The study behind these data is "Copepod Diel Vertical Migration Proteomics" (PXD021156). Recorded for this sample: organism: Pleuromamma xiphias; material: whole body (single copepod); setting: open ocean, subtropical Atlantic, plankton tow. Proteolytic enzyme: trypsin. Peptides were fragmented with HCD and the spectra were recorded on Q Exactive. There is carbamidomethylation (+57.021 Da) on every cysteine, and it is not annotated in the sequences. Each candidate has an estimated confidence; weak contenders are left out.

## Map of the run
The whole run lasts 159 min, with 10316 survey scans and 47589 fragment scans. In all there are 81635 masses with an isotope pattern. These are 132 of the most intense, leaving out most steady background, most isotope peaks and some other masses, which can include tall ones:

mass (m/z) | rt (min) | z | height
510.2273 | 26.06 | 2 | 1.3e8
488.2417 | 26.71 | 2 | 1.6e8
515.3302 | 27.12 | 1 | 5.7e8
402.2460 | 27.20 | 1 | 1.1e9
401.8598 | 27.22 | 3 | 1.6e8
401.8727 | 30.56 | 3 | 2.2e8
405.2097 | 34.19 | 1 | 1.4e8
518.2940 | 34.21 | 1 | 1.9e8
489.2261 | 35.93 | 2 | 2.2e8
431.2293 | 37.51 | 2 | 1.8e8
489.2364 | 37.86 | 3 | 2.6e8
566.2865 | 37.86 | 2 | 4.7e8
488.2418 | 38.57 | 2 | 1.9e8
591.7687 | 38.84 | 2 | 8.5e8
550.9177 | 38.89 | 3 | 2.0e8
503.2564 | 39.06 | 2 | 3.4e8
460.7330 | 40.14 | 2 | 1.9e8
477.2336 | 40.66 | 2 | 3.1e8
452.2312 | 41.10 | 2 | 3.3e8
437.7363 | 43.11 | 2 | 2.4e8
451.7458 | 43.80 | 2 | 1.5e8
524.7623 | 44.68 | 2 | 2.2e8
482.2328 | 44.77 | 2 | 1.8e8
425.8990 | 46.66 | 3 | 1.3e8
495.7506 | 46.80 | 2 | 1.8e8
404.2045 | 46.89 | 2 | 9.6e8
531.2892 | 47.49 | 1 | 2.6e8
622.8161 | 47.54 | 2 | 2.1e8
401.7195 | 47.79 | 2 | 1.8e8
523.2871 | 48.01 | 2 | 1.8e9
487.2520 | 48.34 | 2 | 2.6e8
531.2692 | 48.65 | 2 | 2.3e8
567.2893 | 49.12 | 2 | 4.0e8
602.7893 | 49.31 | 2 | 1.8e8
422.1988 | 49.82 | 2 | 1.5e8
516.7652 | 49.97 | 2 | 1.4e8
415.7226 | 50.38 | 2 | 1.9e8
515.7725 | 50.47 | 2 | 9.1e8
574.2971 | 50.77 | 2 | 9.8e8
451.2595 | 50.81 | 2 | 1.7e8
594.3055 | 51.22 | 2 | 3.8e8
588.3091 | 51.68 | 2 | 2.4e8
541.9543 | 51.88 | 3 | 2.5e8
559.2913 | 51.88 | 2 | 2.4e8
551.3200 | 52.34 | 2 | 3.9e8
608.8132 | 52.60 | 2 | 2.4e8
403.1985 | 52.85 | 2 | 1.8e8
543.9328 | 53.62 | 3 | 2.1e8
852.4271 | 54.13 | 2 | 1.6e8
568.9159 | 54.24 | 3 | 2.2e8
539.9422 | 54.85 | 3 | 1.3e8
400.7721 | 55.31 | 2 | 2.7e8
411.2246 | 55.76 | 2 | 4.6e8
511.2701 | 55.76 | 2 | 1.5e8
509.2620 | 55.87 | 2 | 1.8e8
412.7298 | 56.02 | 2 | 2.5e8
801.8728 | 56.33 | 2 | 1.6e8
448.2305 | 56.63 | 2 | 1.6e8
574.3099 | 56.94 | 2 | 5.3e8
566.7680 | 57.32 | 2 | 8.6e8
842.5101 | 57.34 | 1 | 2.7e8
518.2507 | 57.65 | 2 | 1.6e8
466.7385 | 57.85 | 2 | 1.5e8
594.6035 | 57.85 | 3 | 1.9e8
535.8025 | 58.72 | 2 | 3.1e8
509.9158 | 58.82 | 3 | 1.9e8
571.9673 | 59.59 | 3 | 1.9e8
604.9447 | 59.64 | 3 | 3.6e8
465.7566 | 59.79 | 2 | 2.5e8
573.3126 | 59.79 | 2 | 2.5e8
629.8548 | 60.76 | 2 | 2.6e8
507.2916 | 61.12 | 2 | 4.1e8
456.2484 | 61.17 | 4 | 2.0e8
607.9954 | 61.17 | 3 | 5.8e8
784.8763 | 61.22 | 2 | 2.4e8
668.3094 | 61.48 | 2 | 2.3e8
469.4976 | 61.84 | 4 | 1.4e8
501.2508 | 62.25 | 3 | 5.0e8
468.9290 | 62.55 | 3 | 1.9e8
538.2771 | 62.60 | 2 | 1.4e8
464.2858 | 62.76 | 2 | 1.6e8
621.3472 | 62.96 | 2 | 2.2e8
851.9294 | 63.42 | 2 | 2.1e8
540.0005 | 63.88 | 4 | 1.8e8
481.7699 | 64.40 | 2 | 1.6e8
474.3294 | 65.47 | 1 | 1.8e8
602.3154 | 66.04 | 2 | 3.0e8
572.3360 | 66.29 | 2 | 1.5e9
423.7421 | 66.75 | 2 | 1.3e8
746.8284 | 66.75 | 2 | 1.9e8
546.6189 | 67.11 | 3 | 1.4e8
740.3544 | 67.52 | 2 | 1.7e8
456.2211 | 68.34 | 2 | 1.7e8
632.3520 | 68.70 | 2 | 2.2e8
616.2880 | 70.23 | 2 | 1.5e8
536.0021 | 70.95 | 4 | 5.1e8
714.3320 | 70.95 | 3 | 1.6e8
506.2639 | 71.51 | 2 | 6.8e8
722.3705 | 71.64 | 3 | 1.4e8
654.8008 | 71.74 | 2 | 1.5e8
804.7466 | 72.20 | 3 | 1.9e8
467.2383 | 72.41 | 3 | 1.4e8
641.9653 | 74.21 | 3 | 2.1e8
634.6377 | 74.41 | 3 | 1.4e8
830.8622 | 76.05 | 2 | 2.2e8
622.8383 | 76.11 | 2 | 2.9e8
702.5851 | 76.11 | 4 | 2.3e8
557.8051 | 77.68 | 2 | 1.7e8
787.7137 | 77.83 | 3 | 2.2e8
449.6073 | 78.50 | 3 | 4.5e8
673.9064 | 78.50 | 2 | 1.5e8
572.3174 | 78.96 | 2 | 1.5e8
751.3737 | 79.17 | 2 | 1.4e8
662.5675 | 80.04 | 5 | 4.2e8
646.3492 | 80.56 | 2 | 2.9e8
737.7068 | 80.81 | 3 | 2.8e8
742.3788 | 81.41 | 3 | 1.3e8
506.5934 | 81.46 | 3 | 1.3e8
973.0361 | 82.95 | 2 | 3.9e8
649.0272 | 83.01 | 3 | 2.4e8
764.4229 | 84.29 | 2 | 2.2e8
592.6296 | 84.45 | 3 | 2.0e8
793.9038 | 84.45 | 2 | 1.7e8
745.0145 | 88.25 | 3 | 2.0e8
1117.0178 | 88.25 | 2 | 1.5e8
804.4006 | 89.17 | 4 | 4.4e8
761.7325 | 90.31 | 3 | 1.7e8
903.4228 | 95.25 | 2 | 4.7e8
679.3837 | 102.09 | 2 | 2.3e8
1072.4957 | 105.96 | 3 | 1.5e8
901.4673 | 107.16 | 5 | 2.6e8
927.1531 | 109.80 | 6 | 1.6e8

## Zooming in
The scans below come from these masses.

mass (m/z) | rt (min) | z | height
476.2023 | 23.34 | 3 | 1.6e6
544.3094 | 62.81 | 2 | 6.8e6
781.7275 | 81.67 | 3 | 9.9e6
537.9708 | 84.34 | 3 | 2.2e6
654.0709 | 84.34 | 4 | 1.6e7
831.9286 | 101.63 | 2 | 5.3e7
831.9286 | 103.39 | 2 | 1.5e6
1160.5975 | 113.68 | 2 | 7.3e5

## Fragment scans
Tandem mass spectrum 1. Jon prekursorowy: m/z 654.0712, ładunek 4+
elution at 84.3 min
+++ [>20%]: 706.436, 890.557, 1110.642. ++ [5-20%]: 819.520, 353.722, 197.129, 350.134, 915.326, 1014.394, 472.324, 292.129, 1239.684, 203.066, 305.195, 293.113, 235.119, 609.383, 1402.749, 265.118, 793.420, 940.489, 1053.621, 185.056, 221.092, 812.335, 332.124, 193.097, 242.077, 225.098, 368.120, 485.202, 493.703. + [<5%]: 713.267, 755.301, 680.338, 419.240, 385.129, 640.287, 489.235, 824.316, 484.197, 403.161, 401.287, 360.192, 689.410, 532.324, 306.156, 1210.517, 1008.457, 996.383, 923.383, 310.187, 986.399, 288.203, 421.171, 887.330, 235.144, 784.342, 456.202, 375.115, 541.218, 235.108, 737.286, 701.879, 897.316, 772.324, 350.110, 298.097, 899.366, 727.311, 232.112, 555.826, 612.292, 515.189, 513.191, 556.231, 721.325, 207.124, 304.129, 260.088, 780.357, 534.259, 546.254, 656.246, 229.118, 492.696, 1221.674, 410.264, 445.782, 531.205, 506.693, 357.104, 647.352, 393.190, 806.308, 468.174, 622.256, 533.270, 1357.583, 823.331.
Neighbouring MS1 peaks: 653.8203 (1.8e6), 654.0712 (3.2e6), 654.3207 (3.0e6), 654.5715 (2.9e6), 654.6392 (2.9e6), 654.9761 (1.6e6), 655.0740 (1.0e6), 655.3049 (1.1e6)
What it could be:
1. DSGDGVTHM(ox)VPVYEGYALPHAILR (0.85)
Annotated peaks: 288.203 -> y2 | 401.287 -> y3 | 472.324 -> y4 | 609.383 -> y5 | 305.195 -> y5^2 | 706.436 -> y6 | 353.722 -> y6^2 | 819.520 -> y7 | 410.264 -> y7^2 | 890.557 -> y8 | 445.782 -> y8^2 | 1053.621 -> y9 | 1110.642 -> y10 | 555.826 -> y10^2 | 1239.684 -> y11 | 1402.749 -> y12 | 701.879 -> y12^2 | 203.066 -> b2 | 260.088 -> b3 | 375.115 -> b4 | 531.205 -> b6 | 689.410 -> y6-NH3 | 1221.674 -> y11-H2O | 185.056 -> b2-H2O | 242.077 -> b3-H2O | 357.104 -> b4-H2O | 513.191 -> b6-H2O | 193.097 -> int GY-CO | 197.129 -> int VP | 207.124 -> int PH-CO | 221.092 -> int GY | 235.108 -> int YA | 235.119 -> int PH | 265.118 -> int YE-CO | 292.129 -> int GYA | 293.113 -> int YE | 306.156 -> int PHA | 332.124 -> int YEG-H2O | 350.134 -> int YEG | 360.192 -> int PVY | 419.240 -> int ALPH | 421.171 -> int EGYA | 489.235 -> int PVYE | 532.324 -> int PHAIL | 546.254 -> int PVYEG

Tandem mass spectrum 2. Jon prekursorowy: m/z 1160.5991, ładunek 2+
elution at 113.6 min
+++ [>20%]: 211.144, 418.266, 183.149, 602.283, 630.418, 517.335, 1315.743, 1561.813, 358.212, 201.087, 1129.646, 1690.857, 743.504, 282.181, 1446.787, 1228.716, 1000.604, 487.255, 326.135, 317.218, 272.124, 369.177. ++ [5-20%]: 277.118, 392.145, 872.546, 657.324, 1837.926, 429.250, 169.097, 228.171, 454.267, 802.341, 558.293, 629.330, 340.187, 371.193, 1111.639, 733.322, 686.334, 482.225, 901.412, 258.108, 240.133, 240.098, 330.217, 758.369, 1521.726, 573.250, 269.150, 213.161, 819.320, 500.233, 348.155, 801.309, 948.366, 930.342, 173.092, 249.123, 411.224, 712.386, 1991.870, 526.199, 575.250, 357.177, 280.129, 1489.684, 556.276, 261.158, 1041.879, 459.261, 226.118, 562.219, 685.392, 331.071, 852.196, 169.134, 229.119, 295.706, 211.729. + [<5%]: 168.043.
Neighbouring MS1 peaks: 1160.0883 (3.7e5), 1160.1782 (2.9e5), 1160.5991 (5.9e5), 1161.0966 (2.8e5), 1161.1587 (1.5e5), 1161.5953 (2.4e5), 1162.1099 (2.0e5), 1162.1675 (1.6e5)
What it could be:
1. AEAPEFTEMSVQQEILVTGIK (0.90)
Annotated peaks: 317.218 -> y3 | 418.266 -> y4 | 517.335 -> y5 | 630.418 -> y6 | 743.504 -> y7 | 872.546 -> y8 | 1000.604 -> y9 | 201.087 -> b2 | 272.124 -> b3 | 369.177 -> b4 | 1111.639 -> y10-NH3 | 173.092 -> a2 | 371.193 -> int QEI

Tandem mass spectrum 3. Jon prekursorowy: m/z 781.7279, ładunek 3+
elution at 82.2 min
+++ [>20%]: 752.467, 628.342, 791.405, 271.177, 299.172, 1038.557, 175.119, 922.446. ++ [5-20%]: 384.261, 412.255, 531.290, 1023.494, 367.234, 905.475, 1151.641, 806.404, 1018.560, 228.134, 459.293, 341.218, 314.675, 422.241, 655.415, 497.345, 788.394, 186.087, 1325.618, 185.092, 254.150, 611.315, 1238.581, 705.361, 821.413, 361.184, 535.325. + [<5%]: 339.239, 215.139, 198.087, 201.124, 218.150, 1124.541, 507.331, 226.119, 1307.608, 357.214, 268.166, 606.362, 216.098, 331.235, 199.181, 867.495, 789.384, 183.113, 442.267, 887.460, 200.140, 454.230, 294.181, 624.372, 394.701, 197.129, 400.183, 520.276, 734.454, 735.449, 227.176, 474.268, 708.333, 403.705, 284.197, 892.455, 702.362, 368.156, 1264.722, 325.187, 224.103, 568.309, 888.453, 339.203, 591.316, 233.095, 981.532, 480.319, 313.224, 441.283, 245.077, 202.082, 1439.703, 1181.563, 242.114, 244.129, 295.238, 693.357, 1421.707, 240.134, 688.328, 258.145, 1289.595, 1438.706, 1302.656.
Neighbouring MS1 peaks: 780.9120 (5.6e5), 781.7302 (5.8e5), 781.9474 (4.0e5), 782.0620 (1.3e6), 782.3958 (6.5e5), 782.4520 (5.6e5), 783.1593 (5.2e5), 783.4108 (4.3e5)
What it could be: not identified

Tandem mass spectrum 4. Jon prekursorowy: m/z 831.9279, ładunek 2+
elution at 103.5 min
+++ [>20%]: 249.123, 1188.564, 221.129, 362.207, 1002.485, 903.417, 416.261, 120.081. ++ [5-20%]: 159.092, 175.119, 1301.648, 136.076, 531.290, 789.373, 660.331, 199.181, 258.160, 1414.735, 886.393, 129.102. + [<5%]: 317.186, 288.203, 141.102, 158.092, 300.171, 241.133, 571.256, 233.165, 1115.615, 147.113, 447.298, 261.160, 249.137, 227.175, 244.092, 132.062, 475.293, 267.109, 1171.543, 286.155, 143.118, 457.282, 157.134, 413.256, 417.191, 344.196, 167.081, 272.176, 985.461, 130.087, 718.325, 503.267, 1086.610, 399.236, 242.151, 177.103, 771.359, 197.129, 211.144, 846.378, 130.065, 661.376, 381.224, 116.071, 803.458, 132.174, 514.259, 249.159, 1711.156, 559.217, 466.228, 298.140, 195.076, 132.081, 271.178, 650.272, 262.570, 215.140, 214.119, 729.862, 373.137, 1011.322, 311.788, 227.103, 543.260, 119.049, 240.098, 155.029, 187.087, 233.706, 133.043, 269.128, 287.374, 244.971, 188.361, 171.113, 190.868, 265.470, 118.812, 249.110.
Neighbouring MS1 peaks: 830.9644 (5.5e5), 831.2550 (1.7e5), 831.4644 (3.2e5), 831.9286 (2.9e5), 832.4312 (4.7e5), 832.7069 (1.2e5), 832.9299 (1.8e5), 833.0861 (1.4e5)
What it could be:
1. TFLIWVNEEDQLR (0.99)
Annotated peaks: 175.119 -> y1 | 288.203 -> y2 | 416.261 -> y3 | 531.290 -> y4 | 660.331 -> y5 | 789.373 -> y6 | 903.417 -> y7 | 1002.485 -> y8 | 1188.564 -> y9 | 1301.648 -> y10 | 1414.735 -> y11 | 249.123 -> b2 | 362.207 -> b3 | 475.293 -> b4 | 661.376 -> b5 | 158.092 -> y1-NH3 | 271.178 -> y2-NH3 | 399.236 -> y3-NH3 | 514.259 -> y4-NH3 | 771.359 -> y6-H2O | 886.393 -> y7-NH3 | 985.461 -> y8-NH3 | 1171.543 -> y9-NH3 | 344.196 -> b3-H2O | 457.282 -> b4-H2O | 221.129 -> a2 | 447.298 -> a4 | 199.181 -> int LI-CO | 214.119 -> int VN | 227.175 -> int LI | 233.165 -> int FL-CO | 242.151 -> int QL | 244.092 -> int NE | 258.160 -> int WV-CO | 261.160 -> int FL | 272.176 -> int IW-CO | 286.155 -> int WV | 300.171 -> int IW | 373.137 -> int NEE | 413.256 -> int LIW | 120.081 -> imm F | 159.092 -> imm W

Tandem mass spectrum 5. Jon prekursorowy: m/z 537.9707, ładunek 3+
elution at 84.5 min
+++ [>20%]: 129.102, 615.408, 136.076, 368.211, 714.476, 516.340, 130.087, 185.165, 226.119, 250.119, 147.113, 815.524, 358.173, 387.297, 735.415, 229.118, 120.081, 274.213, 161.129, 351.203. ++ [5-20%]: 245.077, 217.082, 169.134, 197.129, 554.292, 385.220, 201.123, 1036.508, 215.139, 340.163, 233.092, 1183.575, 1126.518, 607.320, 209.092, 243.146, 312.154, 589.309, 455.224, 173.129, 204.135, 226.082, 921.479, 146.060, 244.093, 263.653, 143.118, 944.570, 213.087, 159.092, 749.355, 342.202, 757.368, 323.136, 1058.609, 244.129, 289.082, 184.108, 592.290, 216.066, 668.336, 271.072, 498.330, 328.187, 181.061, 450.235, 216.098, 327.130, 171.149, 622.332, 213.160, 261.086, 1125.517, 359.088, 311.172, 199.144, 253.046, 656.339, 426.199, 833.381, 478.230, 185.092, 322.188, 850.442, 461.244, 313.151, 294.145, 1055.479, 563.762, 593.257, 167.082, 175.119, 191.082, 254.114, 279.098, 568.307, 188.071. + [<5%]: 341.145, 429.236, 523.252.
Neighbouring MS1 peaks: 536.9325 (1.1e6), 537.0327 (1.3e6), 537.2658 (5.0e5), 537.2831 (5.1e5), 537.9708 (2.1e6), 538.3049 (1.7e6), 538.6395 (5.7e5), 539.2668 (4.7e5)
What it could be: unknown

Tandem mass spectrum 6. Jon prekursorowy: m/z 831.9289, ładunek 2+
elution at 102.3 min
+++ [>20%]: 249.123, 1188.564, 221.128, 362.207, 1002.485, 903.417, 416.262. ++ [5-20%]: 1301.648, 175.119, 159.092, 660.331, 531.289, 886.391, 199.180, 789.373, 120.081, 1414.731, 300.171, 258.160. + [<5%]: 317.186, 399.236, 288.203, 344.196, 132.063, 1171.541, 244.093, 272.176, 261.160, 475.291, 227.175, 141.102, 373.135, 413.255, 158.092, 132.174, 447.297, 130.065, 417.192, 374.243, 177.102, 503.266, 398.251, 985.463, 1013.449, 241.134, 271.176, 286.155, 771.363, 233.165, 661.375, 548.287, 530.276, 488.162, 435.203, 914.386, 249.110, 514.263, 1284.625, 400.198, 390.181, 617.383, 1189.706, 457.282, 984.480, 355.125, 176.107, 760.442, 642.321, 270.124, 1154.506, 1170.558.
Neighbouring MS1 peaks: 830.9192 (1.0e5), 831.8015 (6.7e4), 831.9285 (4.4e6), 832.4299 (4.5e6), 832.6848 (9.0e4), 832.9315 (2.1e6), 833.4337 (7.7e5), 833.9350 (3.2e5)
Same precursor as scan 4. Shared peaks include that scan's y4, y5, y6, y7, y8, y9, y10 and y11.
What it could be:
1. TFLIWVNEEDQLR (0.99)
Annotated peaks: 175.119 -> y1 | 288.203 -> y2 | 416.262 -> y3 | 531.289 -> y4 | 660.331 -> y5 | 789.373 -> y6 | 903.417 -> y7 | 1002.485 -> y8 | 1188.564 -> y9 | 1301.648 -> y10 | 1414.731 -> y11 | 249.123 -> b2 | 362.207 -> b3 | 475.291 -> b4 | 661.375 -> b5 | 760.442 -> b6 | 158.092 -> y1-NH3 | 271.176 -> y2-NH3 | 398.251 -> y3-H2O | 399.236 -> y3-NH3 | 514.263 -> y4-NH3 | 642.321 -> y5-H2O | 771.363 -> y6-H2O | 886.391 -> y7-NH3 | 984.480 -> y8-H2O | 985.463 -> y8-NH3 | 1170.558 -> y9-H2O | 1171.541 -> y9-NH3 | 1284.625 -> y10-NH3 | 344.196 -> b3-H2O | 457.282 -> b4-H2O | 221.128 -> a2 | 447.297 -> a4 | 199.180 -> int LI-CO | 227.175 -> int LI | 233.165 -> int FL-CO | 244.093 -> int NE | 258.160 -> int WV-CO | 261.160 -> int FL | 272.176 -> int IW-CO | 286.155 -> int WV | 300.171 -> int IW | 355.125 -> int NEE-H2O | 373.135 -> int NEE | 374.243 -> int FLI | 400.198 -> int WVN | 413.255 -> int LIW | 488.162 -> int NEED | 120.081 -> imm F | 159.092 -> imm W

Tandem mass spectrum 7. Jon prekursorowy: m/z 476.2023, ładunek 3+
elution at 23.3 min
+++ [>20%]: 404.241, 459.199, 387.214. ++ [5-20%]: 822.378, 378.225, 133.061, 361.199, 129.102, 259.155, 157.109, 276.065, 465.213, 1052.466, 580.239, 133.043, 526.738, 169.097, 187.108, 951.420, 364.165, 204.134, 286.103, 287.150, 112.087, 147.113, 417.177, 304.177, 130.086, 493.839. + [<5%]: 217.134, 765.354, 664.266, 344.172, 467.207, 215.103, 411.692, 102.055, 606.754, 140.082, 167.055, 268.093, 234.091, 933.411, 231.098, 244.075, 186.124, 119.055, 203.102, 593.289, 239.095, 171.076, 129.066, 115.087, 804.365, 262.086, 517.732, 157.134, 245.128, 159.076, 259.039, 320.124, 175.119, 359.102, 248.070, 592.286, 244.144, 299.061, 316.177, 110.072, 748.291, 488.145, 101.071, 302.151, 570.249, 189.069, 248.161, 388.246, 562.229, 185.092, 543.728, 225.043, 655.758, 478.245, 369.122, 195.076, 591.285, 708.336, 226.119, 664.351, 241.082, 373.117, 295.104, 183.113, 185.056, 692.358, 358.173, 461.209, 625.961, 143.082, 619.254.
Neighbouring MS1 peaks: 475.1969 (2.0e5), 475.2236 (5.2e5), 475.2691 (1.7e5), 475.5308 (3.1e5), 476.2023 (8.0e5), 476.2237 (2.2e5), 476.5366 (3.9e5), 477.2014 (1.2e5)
What it could be:
1. VDCTEGGKDTCGK (0.99)
Annotated peaks: 147.113 -> y1 | 204.134 -> y2 | 364.165 -> y3 | 465.213 -> y4 | 580.239 -> y5 | 708.336 -> y6 | 765.354 -> y7 | 822.378 -> y8 | 411.692 -> y8^2 | 951.420 -> y9 | 1052.466 -> y10 | 526.738 -> y10^2 | 606.754 -> y11^2 | 664.266 -> y12^2 | 215.103 -> b2 | 129.102 -> y1-H2O | 130.086 -> y1-NH3 | 186.124 -> y2-H2O | 562.229 -> y5-H2O | 804.365 -> y8-H2O | 933.411 -> y9-H2O | 467.207 -> y9-H2O^2 | 517.732 -> y10-H2O^2 | 655.758 -> y12-NH3^2 | 187.108 -> a2 | 358.173 -> int GGKD | 102.055 -> imm E | 133.043 -> imm C(cam)

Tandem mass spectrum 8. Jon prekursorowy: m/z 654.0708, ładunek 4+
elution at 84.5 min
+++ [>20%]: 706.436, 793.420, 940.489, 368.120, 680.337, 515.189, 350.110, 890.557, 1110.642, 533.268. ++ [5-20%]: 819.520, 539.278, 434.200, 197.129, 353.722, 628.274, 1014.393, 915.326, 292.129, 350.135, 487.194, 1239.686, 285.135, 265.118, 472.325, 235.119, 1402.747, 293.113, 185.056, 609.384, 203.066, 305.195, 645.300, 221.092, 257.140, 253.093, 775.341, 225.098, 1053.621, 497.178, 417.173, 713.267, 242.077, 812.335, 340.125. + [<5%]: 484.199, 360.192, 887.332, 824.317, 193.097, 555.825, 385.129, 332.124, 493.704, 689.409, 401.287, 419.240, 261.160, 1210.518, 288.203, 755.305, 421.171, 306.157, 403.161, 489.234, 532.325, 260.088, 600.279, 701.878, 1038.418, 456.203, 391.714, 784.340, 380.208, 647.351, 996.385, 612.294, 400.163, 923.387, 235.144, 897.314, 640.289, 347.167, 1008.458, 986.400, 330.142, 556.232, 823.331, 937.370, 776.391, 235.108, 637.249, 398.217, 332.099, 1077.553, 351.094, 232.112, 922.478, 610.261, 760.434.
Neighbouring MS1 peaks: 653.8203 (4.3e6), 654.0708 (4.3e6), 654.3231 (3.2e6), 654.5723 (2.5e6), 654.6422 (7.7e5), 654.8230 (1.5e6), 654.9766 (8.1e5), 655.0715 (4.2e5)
The same precursor as scan 1 and at about the same time. The peaks in common include scan 1's y7, y8, y9, y10, y10^2, y11, y12 and y12^2.
What it could be:
1. DSGDGVTHM(ox)VPVYEGYALPHAILR (0.80)
Annotated peaks: 288.203 -> y2 | 401.287 -> y3 | 472.325 -> y4 | 609.384 -> y5 | 305.195 -> y5^2 | 706.436 -> y6 | 353.722 -> y6^2 | 819.520 -> y7 | 890.557 -> y8 | 1053.621 -> y9 | 1110.642 -> y10 | 555.825 -> y10^2 | 1239.686 -> y11 | 1402.747 -> y12 | 701.878 -> y12^2 | 203.066 -> b2 | 260.088 -> b3 | 689.409 -> y6-NH3 | 185.056 -> b2-H2O | 242.077 -> b3-H2O | 292.129 -> int GYA | 306.157 -> int PHA | 332.124 -> int YEG-H2O | 350.135 -> int YEG | 360.192 -> int PVY | 419.240 -> int ALPH | 421.171 -> int EGYA | 489.234 -> int PVYE | 532.325 -> int PHAIL

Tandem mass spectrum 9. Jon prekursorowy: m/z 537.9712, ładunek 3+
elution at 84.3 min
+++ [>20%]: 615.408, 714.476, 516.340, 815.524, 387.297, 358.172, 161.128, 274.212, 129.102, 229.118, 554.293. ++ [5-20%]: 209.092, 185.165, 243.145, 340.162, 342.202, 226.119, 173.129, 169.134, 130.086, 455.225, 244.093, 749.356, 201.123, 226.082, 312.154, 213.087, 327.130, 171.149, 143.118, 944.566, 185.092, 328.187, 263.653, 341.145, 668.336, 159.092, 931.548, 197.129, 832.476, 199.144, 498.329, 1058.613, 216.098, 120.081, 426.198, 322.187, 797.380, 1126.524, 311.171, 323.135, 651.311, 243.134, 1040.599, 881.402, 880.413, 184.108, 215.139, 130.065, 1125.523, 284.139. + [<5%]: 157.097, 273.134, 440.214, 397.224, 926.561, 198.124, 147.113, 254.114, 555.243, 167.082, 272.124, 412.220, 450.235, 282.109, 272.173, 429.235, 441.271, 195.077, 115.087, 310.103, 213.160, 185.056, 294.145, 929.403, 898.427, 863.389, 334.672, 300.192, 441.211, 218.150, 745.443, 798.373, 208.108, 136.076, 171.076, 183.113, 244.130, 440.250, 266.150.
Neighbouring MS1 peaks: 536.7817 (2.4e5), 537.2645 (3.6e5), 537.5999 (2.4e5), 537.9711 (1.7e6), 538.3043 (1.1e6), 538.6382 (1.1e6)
What it could be: no confident match

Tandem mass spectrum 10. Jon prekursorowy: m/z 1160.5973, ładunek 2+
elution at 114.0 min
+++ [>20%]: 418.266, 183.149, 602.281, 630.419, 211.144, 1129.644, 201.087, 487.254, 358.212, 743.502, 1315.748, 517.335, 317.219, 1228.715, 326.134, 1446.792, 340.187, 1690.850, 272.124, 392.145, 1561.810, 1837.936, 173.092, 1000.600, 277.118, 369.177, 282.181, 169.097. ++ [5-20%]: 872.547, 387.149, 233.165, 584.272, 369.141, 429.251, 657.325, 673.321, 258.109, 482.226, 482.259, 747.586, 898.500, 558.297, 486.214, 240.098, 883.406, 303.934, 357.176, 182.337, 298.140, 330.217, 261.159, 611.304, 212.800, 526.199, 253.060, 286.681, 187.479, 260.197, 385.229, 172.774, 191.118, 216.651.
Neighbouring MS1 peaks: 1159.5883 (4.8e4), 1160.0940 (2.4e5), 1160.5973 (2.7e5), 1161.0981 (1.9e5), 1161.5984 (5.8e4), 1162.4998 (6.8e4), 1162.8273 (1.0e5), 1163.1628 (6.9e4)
Same precursor as scan 2 and at about the same time. Shared peaks include that scan's b4, y3, y4, y5, y6, y7, y8 and y9.
What it could be:
1. AEAPEFTEMSVQQEILVTGIK (0.99)
Annotated peaks: 260.197 -> y2 | 317.219 -> y3 | 418.266 -> y4 | 517.335 -> y5 | 630.419 -> y6 | 743.502 -> y7 | 872.547 -> y8 | 1000.600 -> y9 | 201.087 -> b2 | 272.124 -> b3 | 369.177 -> b4 | 173.092 -> a2 | 298.140 -> int EAP

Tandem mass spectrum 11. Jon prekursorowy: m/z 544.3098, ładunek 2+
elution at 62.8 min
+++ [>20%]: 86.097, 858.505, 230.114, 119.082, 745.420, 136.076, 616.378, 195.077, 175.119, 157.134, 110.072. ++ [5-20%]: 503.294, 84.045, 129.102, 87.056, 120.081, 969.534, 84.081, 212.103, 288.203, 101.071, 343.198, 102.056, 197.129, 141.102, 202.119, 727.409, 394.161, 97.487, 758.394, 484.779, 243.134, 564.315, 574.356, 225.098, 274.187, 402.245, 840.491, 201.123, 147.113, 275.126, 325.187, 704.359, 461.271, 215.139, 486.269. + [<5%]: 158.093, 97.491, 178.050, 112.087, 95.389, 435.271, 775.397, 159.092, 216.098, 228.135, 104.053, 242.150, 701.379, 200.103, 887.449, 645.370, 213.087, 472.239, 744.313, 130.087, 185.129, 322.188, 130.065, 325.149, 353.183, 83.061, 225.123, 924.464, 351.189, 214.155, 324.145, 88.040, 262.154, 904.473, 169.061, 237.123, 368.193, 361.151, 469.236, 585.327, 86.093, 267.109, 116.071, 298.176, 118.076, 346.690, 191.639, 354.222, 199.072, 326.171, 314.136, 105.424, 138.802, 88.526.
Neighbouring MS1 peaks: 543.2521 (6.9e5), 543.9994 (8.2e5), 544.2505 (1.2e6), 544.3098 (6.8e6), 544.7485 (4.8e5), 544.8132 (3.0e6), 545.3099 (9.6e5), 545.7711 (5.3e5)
What it could be:
1. TQLELSQIR (0.99)
Annotated peaks: 175.119 -> y1 | 288.203 -> y2 | 503.294 -> y4 | 616.378 -> y5 | 745.420 -> y6 | 858.505 -> y7 | 230.114 -> b2 | 343.198 -> b3 | 472.239 -> b4 | 585.327 -> b5 | 158.093 -> y1-NH3 | 486.269 -> y4-NH3 | 727.409 -> y6-H2O | 840.491 -> y7-H2O | 969.534 -> y8-NH3 | 484.779 -> y8-H2O^2 | 212.103 -> b2-H2O | 213.087 -> b2-NH3 | 325.187 -> b3-H2O | 326.171 -> b3-NH3 | 202.119 -> a2 | 201.123 -> int LS | 214.155 -> int QL-CO | 215.139 -> int LE-CO | 216.098 -> int SQ | 225.123 -> int LE-H2O | 242.150 -> int QL | 243.134 -> int LE | 84.045 -> imm E-H2O | 86.097 -> imm L/I | 101.071 -> imm Q | 102.056 -> imm E | 112.087 -> imm R-NH3

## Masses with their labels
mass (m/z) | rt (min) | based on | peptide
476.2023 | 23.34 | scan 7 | VDCTEGGKDTCGK
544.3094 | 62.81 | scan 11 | TQLELSQIR
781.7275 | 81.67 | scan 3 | no label
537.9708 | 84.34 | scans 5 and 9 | no label
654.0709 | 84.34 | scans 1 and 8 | DSGDGVTHM(ox)VPVYEGYALPHAILR
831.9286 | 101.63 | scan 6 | TFLIWVNEEDQLR
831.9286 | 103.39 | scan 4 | TFLIWVNEEDQLR
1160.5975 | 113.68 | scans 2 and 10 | AEAPEFTEMSVQQEILVTGIK